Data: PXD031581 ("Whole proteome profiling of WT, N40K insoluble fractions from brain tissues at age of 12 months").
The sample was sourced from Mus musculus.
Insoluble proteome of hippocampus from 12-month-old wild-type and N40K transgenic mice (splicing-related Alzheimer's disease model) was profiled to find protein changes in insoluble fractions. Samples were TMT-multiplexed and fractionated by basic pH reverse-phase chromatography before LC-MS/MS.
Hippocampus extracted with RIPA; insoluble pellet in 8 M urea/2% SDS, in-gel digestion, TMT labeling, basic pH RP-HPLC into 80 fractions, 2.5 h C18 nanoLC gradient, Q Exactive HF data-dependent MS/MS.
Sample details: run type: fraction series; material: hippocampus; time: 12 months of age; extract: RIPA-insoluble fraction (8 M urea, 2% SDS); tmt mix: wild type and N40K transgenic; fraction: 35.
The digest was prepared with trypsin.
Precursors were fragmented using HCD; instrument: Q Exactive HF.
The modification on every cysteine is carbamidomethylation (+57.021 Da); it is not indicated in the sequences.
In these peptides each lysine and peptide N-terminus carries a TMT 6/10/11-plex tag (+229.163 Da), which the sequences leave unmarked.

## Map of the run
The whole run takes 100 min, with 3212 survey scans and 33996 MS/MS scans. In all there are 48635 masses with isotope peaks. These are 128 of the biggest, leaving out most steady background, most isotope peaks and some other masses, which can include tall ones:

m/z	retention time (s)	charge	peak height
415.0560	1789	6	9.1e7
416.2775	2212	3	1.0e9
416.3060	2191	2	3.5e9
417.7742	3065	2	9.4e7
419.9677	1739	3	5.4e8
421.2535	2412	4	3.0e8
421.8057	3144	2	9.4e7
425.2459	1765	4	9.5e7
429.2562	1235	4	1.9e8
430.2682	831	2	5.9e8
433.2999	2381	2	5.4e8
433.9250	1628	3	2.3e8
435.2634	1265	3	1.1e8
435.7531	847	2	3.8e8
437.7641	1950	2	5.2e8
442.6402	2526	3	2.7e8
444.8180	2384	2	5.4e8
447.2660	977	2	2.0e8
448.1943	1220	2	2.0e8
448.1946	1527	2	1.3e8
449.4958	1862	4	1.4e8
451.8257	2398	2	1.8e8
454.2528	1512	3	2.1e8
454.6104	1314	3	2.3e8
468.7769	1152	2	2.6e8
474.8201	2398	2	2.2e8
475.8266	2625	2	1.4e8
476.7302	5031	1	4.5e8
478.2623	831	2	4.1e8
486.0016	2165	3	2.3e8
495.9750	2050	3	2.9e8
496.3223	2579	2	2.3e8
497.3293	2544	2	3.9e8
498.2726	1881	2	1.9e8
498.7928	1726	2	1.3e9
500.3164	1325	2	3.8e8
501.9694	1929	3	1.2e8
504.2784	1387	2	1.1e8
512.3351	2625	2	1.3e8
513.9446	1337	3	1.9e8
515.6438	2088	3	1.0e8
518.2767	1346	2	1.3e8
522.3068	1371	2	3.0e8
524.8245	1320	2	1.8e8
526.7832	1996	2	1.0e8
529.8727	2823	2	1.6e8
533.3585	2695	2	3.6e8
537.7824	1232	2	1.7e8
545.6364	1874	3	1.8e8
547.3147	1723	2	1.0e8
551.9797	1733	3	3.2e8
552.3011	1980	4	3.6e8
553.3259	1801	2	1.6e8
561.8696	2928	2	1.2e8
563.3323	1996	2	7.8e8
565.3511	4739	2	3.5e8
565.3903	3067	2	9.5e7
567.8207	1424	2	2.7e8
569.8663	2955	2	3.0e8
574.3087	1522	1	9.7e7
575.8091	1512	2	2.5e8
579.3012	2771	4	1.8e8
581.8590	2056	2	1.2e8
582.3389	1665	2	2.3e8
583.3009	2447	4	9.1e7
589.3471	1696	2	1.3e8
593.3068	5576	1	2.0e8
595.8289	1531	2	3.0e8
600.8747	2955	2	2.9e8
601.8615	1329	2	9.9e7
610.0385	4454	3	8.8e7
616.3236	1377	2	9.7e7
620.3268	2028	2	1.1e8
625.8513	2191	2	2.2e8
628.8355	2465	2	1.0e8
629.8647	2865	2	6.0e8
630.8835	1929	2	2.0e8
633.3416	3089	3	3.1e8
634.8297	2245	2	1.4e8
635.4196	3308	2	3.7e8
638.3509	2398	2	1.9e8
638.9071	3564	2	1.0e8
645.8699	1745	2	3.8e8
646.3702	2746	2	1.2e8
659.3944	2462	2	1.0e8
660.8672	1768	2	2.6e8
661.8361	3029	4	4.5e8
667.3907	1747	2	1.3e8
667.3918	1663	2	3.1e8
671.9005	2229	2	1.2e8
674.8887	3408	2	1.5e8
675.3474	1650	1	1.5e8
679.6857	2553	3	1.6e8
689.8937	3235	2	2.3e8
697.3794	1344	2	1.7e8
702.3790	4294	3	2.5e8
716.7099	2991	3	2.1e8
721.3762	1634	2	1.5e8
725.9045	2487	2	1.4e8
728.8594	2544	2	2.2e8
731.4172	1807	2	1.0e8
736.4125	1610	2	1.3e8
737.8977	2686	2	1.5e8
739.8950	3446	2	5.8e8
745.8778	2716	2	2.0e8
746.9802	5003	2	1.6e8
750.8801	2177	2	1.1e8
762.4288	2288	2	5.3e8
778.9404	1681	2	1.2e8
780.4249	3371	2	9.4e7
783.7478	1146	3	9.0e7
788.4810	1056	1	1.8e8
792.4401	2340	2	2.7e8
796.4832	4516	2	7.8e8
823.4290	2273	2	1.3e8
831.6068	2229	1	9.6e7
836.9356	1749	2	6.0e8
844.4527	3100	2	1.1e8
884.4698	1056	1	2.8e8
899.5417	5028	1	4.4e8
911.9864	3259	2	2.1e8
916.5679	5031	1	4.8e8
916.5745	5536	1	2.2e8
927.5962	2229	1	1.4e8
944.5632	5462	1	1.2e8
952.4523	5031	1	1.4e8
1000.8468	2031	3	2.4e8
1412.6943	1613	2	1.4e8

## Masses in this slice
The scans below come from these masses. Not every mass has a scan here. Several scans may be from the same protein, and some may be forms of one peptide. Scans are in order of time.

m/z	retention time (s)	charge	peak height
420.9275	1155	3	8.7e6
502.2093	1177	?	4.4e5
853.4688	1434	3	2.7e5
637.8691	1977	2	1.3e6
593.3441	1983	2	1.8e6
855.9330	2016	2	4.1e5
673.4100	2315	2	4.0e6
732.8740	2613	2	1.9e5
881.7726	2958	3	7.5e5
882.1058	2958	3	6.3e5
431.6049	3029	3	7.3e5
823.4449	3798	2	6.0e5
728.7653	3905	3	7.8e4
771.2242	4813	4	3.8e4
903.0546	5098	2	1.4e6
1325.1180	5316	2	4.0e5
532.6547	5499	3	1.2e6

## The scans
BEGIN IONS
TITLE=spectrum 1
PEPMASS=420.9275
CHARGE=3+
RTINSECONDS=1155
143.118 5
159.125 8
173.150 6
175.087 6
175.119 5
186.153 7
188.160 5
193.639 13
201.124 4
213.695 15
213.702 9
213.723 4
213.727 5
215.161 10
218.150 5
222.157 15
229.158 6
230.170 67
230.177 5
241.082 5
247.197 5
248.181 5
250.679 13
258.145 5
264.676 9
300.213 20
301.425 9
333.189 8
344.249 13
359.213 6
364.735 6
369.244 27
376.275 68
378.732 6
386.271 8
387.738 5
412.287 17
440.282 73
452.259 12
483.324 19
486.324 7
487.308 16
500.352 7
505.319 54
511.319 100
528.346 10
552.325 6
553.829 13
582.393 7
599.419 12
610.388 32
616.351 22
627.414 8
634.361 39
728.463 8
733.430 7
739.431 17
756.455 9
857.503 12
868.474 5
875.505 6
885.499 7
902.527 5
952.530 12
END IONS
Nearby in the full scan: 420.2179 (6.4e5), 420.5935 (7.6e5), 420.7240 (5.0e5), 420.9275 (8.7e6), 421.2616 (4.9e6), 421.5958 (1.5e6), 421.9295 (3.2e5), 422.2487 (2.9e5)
Peak assignments: 376.275 (y1), 505.319 (y2), 634.361 (y3), 733.430 (y4), 875.505 (y6), 386.271 (b1), 193.639 (b1++), 229.158 (b2++), 528.346 (b3), 264.676 (b3++), 627.414 (b4), 756.455 (b5), 378.732 (b5++), 885.499 (b6), 487.308 (y2-H2O), 616.351 (y3-H2O), 440.282 (b2-NH3), 511.319 (b3-NH3), 610.388 (b4-NH3), 739.431 (b5-NH3), 868.474 (b6-NH3), 500.352 (a3), 599.419 (a4), 728.463 (a5), 857.503 (a6), 230.170 (cleaved tag)
Match: RAAVEEK - 99%
Protein: MAP7 domain-containing protein 2 (Map7d2, A2AG50) (or a close relative)

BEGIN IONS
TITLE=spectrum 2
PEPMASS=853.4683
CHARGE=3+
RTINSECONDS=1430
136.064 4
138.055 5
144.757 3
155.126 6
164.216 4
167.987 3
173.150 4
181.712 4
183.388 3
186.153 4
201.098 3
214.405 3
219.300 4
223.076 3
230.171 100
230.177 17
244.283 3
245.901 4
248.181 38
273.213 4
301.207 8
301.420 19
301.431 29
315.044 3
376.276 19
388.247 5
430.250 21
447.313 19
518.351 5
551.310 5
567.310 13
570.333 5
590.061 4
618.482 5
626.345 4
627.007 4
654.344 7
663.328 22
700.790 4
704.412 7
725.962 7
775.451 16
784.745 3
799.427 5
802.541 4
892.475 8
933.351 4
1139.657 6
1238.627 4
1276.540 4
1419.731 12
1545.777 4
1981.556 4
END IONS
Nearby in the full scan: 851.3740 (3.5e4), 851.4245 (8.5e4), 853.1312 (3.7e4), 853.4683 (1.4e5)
Peak assignments: 376.276 (y1), 447.313 (y2), 518.351 (y3), 704.412 (y5), 775.451 (y6), 301.207 (b1), 430.250 (b2), 567.310 (b3), 654.344 (b4), 1139.657 (b7), 570.333 (b7++), 273.213 (a1), 626.345 (a4), 230.171 (cleaved tag)
Match: AEHSAGKPTAGTTDAGEAAK picked at isotope +1 - 99%
Protein: MAP7 domain-containing protein 2 (Map7d2, A2AG50)

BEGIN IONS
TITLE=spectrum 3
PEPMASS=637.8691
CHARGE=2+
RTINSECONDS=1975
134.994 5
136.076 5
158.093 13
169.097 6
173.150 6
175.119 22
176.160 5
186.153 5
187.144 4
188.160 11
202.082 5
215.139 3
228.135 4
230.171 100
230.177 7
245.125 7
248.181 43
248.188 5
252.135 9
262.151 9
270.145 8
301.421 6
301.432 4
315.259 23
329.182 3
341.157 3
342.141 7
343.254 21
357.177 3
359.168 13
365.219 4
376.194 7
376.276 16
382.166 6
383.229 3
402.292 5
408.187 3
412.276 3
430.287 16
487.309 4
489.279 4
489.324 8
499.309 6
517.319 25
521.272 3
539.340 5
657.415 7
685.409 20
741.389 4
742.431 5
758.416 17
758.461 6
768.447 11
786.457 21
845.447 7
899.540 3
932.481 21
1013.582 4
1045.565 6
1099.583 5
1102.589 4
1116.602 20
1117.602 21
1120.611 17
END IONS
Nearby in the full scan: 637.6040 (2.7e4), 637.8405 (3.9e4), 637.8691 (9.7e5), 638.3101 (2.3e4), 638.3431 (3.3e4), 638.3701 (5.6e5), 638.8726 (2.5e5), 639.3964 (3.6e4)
Peak assignments: 175.119 (y1), 262.151 (y2), 376.194 (y3), 489.279 (y4), 758.416 (y7), 845.447 (y8), 932.481 (y9), 343.254 (b1), 430.287 (b2), 517.319 (b3), 685.409 (b5), 786.457 (b6), 899.540 (b7), 1013.582 (b8), 158.093 (y1-NH3), 245.125 (y2-NH3), 359.168 (y3-NH3), 741.389 (y7-NH3), 412.276 (b2-H2O), 499.309 (b3-H2O), 768.447 (b6-H2O), 315.259 (a1), 402.292 (a2), 489.324 (a3), 657.415 (a5), 758.461 (a6), 169.097 (PA internal), 187.144 (TL-CO internal), 202.082 (NS internal), 215.139 (TL internal), 228.135 (LN internal), 252.135 (PAT-H2O internal), 270.145 (PAT internal), 329.182 (TLN internal), 357.177 (SPAT internal), 383.229 (PATL internal), 230.171 (cleaved tag)
Match: LSSPATLNSR - 99%
Protein: Trypsin (P00761, Sus scrofa), a common contaminant

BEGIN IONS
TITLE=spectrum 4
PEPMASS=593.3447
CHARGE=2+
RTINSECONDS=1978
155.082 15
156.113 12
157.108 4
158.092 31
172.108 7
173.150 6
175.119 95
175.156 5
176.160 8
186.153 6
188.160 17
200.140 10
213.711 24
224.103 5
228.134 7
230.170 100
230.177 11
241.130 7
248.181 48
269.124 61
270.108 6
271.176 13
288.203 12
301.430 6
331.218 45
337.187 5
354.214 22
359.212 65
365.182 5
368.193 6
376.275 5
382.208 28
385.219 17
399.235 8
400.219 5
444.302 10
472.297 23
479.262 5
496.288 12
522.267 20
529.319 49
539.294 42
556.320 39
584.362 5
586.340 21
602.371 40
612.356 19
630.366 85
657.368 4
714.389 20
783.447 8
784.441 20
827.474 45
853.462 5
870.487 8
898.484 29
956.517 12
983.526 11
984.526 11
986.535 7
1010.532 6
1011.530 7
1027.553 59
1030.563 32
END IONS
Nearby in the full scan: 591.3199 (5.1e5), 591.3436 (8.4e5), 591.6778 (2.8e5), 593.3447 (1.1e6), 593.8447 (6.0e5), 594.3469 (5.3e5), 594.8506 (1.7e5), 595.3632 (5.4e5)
Peak assignments: 175.119 (y1), 288.203 (y2), 556.320 (y5), 657.368 (y6), 714.389 (y7), 827.474 (y8), 359.212 (b1), 472.297 (b2), 529.319 (b3), 630.366 (b4), 784.441 (b6), 898.484 (b7), 157.108 (y1-H2O), 158.092 (y1-NH3), 271.176 (y2-NH3), 385.219 (y3-NH3), 539.294 (y5-NH3), 612.356 (b4-H2O), 331.218 (a1), 444.302 (a2), 602.371 (a4), 870.487 (a7), 155.082 (PG internal), 200.140 (NL-CO internal), 228.134 (NL internal), 269.124 (PGN internal), 382.208 (PGNL internal), 230.170 (cleaved tag)
Match: ELGTPGNLR - 99%
Protein: APC membrane recruitment protein 3 (Amer3, Q6NS69)

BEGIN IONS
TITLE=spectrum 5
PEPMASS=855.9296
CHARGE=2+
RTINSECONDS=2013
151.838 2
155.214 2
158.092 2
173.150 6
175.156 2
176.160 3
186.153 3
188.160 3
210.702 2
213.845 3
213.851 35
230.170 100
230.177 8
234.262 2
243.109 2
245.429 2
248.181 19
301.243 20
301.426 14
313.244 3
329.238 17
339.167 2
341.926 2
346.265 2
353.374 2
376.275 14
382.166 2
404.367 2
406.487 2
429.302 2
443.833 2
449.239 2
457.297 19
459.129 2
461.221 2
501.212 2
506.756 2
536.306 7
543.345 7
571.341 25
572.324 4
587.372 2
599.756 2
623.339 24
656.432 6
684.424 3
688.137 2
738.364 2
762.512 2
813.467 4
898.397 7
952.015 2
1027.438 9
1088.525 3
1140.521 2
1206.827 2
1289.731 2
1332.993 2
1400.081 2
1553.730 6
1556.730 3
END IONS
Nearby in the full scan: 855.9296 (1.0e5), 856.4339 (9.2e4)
Peak assignments: 376.275 (y1), 536.306 (y2), 623.339 (y3), 738.364 (y4), 898.397 (y5), 1027.438 (y6), 1140.521 (y7), 329.238 (b1), 457.297 (b2), 571.341 (b3), 684.424 (b4), 813.467 (b5), 1088.525 (b7), 301.243 (a1), 429.302 (a2), 543.345 (a3), 656.432 (a4), 230.170 (cleaved tag)
Match: VQNIECDSCK - 99%
Protein: Protein FAM185A (Fam185a, Q7TPD2)

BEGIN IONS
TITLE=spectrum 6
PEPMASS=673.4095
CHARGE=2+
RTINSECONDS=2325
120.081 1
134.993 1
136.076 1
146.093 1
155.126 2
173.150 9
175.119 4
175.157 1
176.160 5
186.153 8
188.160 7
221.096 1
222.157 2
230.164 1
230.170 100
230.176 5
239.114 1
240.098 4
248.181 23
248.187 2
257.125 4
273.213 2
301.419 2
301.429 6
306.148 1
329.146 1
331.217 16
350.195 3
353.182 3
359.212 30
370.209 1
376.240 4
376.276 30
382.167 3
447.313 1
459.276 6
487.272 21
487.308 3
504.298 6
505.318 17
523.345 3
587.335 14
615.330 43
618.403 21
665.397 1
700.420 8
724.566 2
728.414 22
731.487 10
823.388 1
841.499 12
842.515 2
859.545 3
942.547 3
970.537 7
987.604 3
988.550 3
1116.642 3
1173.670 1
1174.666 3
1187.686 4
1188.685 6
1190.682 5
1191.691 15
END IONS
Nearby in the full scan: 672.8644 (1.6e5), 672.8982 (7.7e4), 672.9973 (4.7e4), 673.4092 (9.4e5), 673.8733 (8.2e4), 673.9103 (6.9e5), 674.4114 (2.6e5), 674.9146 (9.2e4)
Peak assignments: 376.276 (y1), 505.318 (y2), 618.403 (y3), 731.487 (y4), 859.545 (y5), 987.604 (y6), 359.212 (b1), 487.272 (b2), 615.330 (b3), 728.414 (b4), 841.499 (b5), 970.537 (b6), 487.308 (y2-H2O), 842.515 (y5-NH3), 331.217 (a1), 459.276 (a2), 587.335 (a3), 700.420 (a4), 942.547 (a6), 257.125 (QQ internal), 370.209 (QQI internal), 230.170 (cleaved tag)
Match: EQQILEK - 85%; alternatively EQQLIEK - 10%
Mass alone cannot separate the I and L versions.
Protein: MAP7 domain-containing protein 2 (Map7d2, A2AG50) (or a close relative)

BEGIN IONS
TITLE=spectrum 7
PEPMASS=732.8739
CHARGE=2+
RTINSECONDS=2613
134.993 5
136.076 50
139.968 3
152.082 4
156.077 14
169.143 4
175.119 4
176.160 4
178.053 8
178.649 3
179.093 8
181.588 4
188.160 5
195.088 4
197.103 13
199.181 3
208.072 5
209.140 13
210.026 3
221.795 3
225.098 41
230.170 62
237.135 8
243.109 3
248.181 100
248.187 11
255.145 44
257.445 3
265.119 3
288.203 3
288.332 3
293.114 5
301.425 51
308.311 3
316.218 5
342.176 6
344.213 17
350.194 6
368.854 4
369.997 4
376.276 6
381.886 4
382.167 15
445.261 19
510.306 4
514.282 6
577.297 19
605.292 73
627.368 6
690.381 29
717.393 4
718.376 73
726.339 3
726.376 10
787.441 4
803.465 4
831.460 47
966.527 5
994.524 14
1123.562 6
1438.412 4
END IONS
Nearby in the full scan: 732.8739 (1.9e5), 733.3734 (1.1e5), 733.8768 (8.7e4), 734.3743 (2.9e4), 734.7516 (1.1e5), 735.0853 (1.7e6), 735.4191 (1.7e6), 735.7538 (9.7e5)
Peak assignments: 255.145 (y2), 342.176 (y3), 344.213 (b1), 445.261 (b2), 605.292 (b3), 718.376 (b4), 831.460 (b5), 994.524 (b6), 1123.562 (b7), 237.135 (y2-H2O), 316.218 (a1), 577.297 (a3), 690.381 (a4), 803.465 (a5), 966.527 (a6), 197.103 (SH-CO internal), 225.098 (SH internal), 265.119 (YE-CO internal), 293.114 (YE internal), 136.076 (immonium Y), 230.170 (cleaved tag)
Match: NTCIIYESHV - 99%
Protein: Microfibrillar-associated protein 3-like (Mfap3l, Q9D3X9)

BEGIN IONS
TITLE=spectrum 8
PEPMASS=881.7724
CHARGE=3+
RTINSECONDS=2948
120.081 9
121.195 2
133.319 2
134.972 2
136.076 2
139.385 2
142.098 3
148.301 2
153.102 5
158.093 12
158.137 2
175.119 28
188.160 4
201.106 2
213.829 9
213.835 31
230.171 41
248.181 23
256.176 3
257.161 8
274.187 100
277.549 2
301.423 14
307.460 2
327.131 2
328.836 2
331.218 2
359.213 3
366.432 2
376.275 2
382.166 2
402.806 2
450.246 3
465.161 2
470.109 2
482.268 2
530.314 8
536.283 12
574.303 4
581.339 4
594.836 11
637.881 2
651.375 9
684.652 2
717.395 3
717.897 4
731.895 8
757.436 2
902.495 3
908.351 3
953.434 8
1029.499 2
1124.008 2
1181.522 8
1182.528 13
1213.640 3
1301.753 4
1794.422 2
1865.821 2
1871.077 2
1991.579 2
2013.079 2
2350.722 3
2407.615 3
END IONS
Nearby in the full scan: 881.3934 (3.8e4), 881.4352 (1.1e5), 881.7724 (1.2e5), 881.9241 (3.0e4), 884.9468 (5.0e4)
Peak assignments: 175.119 (y1), 274.187 (y2), 536.283 (y4), 953.434 (y9), 1181.522 (y11), 359.213 (b1), 574.303 (b3), 530.314 (b5++), 594.836 (b6++), 1301.753 (b7), 651.375 (b7++), 158.093 (y1-NH3), 256.176 (y2-H2O), 257.161 (y2-NH3), 331.218 (a1), 465.161 (SDFD internal), 120.081 (immonium F), 230.171 (cleaved tag), 1182.528 (y11 iso1)
Match: ETNKQELCPMGTGSDFDVR picked at isotope +1 - 99%
Protein: SLIT and NTRK-like protein 4 (Slitrk4, Q810B8)

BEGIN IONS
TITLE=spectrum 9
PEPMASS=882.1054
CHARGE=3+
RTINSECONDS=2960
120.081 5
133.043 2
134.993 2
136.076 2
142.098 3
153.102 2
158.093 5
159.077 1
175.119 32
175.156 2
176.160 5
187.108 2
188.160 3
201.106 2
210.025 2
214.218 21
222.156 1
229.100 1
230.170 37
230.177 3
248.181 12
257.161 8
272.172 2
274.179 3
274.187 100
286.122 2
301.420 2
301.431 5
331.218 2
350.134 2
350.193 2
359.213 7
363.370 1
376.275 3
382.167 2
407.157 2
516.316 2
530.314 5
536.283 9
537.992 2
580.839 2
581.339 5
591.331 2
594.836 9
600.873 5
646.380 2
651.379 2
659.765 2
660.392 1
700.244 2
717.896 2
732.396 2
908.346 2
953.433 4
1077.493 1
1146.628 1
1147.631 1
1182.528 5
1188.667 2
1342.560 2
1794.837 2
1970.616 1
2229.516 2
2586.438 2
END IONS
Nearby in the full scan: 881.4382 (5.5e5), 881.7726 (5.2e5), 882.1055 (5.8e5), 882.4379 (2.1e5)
Peak assignments: 175.119 (y1), 274.187 (y2), 536.283 (y4), 953.433 (y9), 359.213 (b1), 530.314 (b5++), 1188.667 (b6), 594.836 (b6++), 651.379 (b7++), 158.093 (y1-NH3), 257.161 (y2-NH3), 331.218 (a1), 159.077 (GT internal), 201.106 (PM-CO internal), 229.100 (PM internal), 286.122 (PMG internal), 350.134 (SDF internal), 407.157 (GSDF internal), 120.081 (immonium F), 133.043 (immonium C(cam)), 230.170 (cleaved tag)
Match: ETNKQELCPMGTGSDFDVR picked at isotope +2 - 90%
Protein: SLIT and NTRK-like protein 4 (Slitrk4, Q810B8)

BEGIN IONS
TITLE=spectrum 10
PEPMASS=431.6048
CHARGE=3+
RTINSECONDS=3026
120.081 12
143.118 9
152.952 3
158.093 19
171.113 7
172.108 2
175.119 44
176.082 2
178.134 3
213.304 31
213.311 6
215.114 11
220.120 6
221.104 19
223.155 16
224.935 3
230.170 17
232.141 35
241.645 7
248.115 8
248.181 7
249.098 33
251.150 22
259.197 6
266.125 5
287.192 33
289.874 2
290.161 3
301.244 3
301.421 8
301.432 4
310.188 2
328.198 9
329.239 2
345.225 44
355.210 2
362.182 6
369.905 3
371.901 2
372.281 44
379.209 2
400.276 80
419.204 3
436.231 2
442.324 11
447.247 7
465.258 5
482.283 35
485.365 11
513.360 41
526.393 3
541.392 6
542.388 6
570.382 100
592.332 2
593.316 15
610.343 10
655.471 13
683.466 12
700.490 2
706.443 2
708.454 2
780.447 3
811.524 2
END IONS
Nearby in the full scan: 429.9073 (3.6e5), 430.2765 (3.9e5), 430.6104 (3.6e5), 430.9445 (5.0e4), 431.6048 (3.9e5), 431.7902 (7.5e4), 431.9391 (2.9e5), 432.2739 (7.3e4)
Peak assignments: 175.119 (y1), 232.141 (y2), 345.225 (y3), 482.283 (y4), 241.645 (y4++), 610.343 (y5), 780.447 (y7), 287.192 (b1), 400.276 (b2), 513.360 (b3), 570.382 (b4), 683.466 (b5), 811.524 (b6), 158.093 (y1-NH3), 215.114 (y2-NH3), 328.198 (y3-NH3), 465.258 (y4-NH3), 593.316 (y5-NH3), 259.197 (a1), 372.281 (a2), 485.365 (a3), 542.388 (a4), 655.471 (a5), 143.118 (LG-CO internal), 171.113 (LG internal), 223.155 (HL-CO internal), 251.150 (HL internal), 266.125 (QH internal), 379.209 (LQH internal), 436.231 (GLQH internal), 230.170 (cleaved tag)
Match: GLLGLQHLGR - 99%
Protein: 8-oxo-dGDP phosphatase NUDT18 (Nudt18, Q3U2V3)

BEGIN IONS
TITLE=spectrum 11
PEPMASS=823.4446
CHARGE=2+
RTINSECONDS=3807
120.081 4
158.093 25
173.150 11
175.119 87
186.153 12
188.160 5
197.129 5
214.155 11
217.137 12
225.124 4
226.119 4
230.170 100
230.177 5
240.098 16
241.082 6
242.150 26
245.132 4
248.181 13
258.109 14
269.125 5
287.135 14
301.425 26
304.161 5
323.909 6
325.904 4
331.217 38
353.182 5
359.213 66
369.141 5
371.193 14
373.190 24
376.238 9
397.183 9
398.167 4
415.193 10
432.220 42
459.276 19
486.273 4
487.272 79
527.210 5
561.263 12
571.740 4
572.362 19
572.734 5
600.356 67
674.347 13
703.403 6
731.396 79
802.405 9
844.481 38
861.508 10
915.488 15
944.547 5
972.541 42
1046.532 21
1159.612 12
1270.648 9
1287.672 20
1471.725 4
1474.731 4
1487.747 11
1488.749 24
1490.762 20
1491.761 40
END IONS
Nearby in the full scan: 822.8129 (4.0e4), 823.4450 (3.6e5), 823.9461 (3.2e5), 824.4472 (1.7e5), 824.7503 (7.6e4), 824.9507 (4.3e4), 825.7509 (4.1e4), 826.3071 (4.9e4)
Peak assignments: 175.119 (y1), 304.161 (y2), 432.220 (y3), 561.263 (y4), 674.347 (y5), 802.405 (y6), 915.488 (y7), 1046.532 (y8), 1159.612 (y9), 1287.672 (y10), 359.213 (b1), 487.272 (b2), 600.356 (b3), 731.396 (b4), 844.481 (b5), 972.541 (b6), 158.093 (y1-NH3), 287.135 (y2-NH3), 415.193 (y3-NH3), 1270.648 (y10-NH3), 331.217 (a1), 459.276 (a2), 572.362 (a3), 703.403 (a4), 944.547 (a6), 214.155 (QI-CO internal), 217.137 (IM-CO internal), 240.098 (EQ-H2O internal), 242.150 (QI internal), 245.132 (IM internal), 258.109 (EQ internal), 353.182 (QIE-H2O internal), 371.193 (QIE internal), 373.190 (QIM internal), 486.273 (QIML internal), 230.170 (cleaved tag)
Match: EQIMLQIEQER - 99%
Protein: MAP7 domain-containing protein 2 (Map7d2, A2AG50)

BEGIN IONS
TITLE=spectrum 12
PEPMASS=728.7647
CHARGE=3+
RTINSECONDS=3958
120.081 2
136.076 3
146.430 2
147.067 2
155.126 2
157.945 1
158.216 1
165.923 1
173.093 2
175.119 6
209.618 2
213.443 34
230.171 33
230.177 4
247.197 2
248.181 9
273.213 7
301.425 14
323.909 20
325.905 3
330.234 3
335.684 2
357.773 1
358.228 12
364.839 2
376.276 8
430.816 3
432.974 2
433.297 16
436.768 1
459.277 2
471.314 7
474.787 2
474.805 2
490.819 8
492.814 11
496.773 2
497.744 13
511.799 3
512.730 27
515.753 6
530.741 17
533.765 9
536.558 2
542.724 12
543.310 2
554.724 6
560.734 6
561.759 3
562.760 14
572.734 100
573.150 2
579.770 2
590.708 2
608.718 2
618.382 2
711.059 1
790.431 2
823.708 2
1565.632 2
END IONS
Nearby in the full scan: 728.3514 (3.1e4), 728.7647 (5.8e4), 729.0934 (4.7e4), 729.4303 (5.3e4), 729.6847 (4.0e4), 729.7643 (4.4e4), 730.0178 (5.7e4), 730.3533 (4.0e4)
Peak assignments: nothing assigned
Match: unassigned

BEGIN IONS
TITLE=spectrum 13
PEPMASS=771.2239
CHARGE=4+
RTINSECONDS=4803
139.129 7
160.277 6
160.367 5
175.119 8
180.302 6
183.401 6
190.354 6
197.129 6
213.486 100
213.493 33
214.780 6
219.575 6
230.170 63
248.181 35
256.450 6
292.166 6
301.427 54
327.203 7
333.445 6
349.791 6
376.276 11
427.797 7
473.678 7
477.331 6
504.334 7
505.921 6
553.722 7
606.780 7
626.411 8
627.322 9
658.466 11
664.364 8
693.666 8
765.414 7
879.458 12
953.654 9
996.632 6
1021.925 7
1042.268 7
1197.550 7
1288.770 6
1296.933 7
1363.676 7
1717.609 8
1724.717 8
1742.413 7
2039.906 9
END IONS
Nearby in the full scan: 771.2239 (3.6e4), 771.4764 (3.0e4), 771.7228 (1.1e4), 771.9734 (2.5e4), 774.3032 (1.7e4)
Peak assignments: 376.276 (y1), 504.334 (y2), 664.364 (y3), 765.414 (y4), 879.458 (y5), 658.466 (b2), 427.797 (b4++), 953.654 (b5), 477.331 (b5++), 626.411 (b11+++), 230.170 (cleaved tag)
Match: AKPVVPNKIEINVLNTCQK - 90%
Protein: MAP7 domain-containing protein 2 (Map7d2, A2AG50)

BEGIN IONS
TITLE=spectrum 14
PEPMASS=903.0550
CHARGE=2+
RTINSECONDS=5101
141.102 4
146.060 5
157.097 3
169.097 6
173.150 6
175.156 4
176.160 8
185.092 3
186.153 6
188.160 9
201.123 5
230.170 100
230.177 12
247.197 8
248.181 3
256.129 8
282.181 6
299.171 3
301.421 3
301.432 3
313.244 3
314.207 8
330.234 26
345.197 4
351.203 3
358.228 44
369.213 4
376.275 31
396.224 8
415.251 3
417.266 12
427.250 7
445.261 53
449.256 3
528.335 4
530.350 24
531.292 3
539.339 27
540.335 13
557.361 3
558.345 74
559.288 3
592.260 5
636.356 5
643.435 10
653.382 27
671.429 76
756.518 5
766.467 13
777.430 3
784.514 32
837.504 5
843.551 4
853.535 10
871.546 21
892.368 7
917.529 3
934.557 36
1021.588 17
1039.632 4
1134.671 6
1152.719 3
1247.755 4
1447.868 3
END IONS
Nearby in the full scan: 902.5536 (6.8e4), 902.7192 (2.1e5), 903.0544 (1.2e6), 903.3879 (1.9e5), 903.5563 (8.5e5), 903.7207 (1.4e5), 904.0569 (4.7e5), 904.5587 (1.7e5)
Peak assignments: 376.275 (y1), 539.339 (y2), 653.382 (y3), 766.467 (y4), 837.504 (y5), 934.557 (y6), 1021.588 (y7), 1134.671 (y8), 1247.755 (y9), 1447.868 (y11), 358.228 (b1), 445.261 (b2), 558.345 (b3), 671.429 (b4), 784.514 (b5), 871.546 (b6), 1039.632 (b8), 1152.719 (b9), 636.356 (y3-NH3), 917.529 (y6-NH3), 427.250 (b2-H2O), 540.335 (b3-H2O), 853.535 (b6-H2O), 330.234 (a1), 417.266 (a2), 530.350 (a3), 643.435 (a4), 756.518 (a5), 843.551 (a6), 141.102 (PA-CO internal), 157.097 (SP-CO internal), 169.097 (PA internal), 185.092 (SP internal), 201.123 (SL internal), 256.129 (SPA internal), 282.181 (PAL internal), 299.171 (ALN internal), 314.207 (SLL internal), 369.213 (LSPA internal), 396.224 (PALN internal), 559.288 (PALNY internal), 230.170 (cleaved tag)
Match: QSLLLSPALNYK - 99%
Protein: Prickle-like protein 1 (Prickle1, Q3U5C7)

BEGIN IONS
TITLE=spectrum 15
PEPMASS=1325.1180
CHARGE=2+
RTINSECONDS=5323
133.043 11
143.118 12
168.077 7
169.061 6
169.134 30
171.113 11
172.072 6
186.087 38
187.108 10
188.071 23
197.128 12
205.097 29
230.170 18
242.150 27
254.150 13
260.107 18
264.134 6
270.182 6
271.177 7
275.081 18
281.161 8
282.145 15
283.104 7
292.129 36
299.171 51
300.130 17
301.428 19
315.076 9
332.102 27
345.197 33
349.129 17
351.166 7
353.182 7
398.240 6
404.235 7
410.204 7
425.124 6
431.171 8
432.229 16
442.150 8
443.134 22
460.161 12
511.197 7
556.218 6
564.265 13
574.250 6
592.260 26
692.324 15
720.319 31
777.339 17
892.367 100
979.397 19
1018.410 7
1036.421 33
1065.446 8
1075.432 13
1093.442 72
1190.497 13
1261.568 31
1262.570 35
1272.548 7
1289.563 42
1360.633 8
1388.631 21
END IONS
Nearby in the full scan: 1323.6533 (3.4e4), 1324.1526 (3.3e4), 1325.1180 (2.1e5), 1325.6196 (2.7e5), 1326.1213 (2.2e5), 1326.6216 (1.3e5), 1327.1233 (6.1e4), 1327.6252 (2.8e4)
Peak assignments: 205.097 (y1), 292.129 (y2), 345.197 (b1), 432.229 (b2), 592.260 (b3), 720.319 (b4), 777.339 (b5), 892.367 (b6), 979.397 (b7), 1036.421 (b8), 1093.442 (b9), 1190.497 (b10), 1289.563 (b11), 1388.631 (b12), 574.250 (b3-H2O), 1018.410 (b8-H2O), 1075.432 (b9-H2O), 404.235 (a2), 564.265 (a3), 692.324 (a4), 1065.446 (a9), 1261.568 (a11), 1360.633 (a12), 143.118 (GI-CO internal), 169.134 (PV-CO internal), 171.113 (GI internal), 172.072 (NG internal), 186.087 (QG internal), 187.108 (VS internal), 197.128 (PV internal), 242.150 (QL internal), 254.150 (GPV internal), 260.107 (VC internal), 270.182 (GIV internal), 275.081 (CN internal), 299.171 (GQL internal), 300.130 (NGQ internal), 332.102 (CNG internal), 398.240 (QGIV internal), 431.171 (VCNG internal), 460.161 (CNGQ internal), 133.043 (immonium C(cam)), 230.170 (cleaved tag), 1262.570 (a11 iso1)
Match: DSCQGDSGGPVVCNGQLQGIVSW - 99%
Protein: Trypsin (P00761, Sus scrofa) (or a close relative), a common contaminant

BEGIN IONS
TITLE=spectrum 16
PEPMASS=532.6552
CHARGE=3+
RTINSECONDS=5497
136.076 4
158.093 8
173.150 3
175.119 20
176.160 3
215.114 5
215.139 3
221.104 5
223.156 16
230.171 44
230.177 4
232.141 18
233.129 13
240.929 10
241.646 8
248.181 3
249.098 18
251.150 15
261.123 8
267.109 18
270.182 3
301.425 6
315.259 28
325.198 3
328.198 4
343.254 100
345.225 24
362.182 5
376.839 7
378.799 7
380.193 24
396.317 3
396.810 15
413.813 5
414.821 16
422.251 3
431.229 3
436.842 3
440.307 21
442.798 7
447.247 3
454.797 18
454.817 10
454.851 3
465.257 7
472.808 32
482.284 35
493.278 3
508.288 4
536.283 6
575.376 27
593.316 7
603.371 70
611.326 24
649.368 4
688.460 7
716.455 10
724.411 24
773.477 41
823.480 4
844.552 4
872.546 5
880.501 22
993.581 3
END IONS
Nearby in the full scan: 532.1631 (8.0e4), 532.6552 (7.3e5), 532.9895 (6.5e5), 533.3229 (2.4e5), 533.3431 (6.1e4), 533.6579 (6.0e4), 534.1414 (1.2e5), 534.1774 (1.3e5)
Peak assignments: 175.119 (y1), 232.141 (y2), 345.225 (y3), 482.284 (y4), 241.646 (y4++), 611.326 (y5), 724.411 (y6), 823.480 (y7), 880.501 (y8), 993.581 (y9), 343.254 (b1), 440.307 (b2), 603.371 (b3), 716.455 (b4), 773.477 (b5), 872.546 (b6), 158.093 (y1-NH3), 215.114 (y2-NH3), 328.198 (y3-NH3), 465.257 (y4-NH3), 593.316 (y5-H2O), 315.259 (a1), 575.376 (a3), 688.460 (a4), 844.552 (a6), 223.156 (HI-CO internal), 233.129 (PY-CO internal), 249.098 (EH-H2O internal), 251.150 (HI internal), 261.123 (PY internal), 267.109 (EH internal), 270.182 (IGV internal), 362.182 (LEH-H2O internal), 380.193 (LEH internal), 431.229 (PYIG internal), 493.278 (LEHI internal), 136.076 (immonium Y), 230.171 (cleaved tag)
Match: LPYIGVLEHIGR - 99%
Protein: SLIT and NTRK-like protein 4 (Slitrk4, Q810B8)

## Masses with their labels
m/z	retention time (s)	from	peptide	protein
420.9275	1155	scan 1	RAAVEEK	Map7d2 (or a close relative)
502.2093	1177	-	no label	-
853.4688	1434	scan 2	AEHSAGKPTAGTTDAGEAAK picked at isotope +1	Map7d2
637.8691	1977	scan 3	LSSPATLNSR	Trypsin (P00761) of Sus scrofa, a contaminant
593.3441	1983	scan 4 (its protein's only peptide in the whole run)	ELGTPGNLR	Amer3 (rests on one peptide)
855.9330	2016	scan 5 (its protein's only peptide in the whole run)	VQNIECDSCK	Fam185a (rests on one peptide)
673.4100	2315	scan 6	EQQILEK	Map7d2 (or a close relative)
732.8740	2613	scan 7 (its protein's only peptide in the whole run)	NTCIIYESHV	Mfap3l (rests on one peptide)
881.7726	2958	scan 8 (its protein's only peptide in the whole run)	ETNKQELCPMGTGSDFDVR picked at isotope +1	Slitrk4 (rests on one peptide)
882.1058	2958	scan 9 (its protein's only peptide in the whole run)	ETNKQELCPMGTGSDFDVR picked at isotope +2	Slitrk4 (rests on one peptide)
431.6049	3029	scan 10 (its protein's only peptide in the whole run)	GLLGLQHLGR	Nudt18 (rests on one peptide)
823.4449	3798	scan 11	EQIMLQIEQER	Map7d2
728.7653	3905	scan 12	no label	-
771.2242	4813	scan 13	AKPVVPNKIEINVLNTCQK	Map7d2
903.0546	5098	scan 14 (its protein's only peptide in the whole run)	QSLLLSPALNYK	Prickle1 (rests on one peptide)
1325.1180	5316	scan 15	DSCQGDSGGPVVCNGQLQGIVSW	Trypsin (P00761) of Sus scrofa (or a close relative), a contaminant
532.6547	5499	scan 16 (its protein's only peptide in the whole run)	LPYIGVLEHIGR	Slitrk4 (rests on one peptide)

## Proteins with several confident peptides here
- Scans 1, 2, 6, 11 and 13: 5 peptides of MAP7 domain-containing protein 2 (Map7d2, A2AG50). These scans cover residues 95-101, 131-137, 432-451, 573-583 and 628-646 of its 781 residues. 2 of the peptides could also come from a close relative.
- Scans 3 and 15: 2 peptides of Trypsin (P00761, Sus scrofa), a common contaminant. These scans cover residues 98-107 and 179-201 of its 231 residues. 1 of the peptides could also come from a close relative.
- Scans 8, 9 and 16: 2 peptides of SLIT and NTRK-like protein 4 (Slitrk4, Q810B8). These scans cover residues 193-204 and 255-273 of its 837 residues.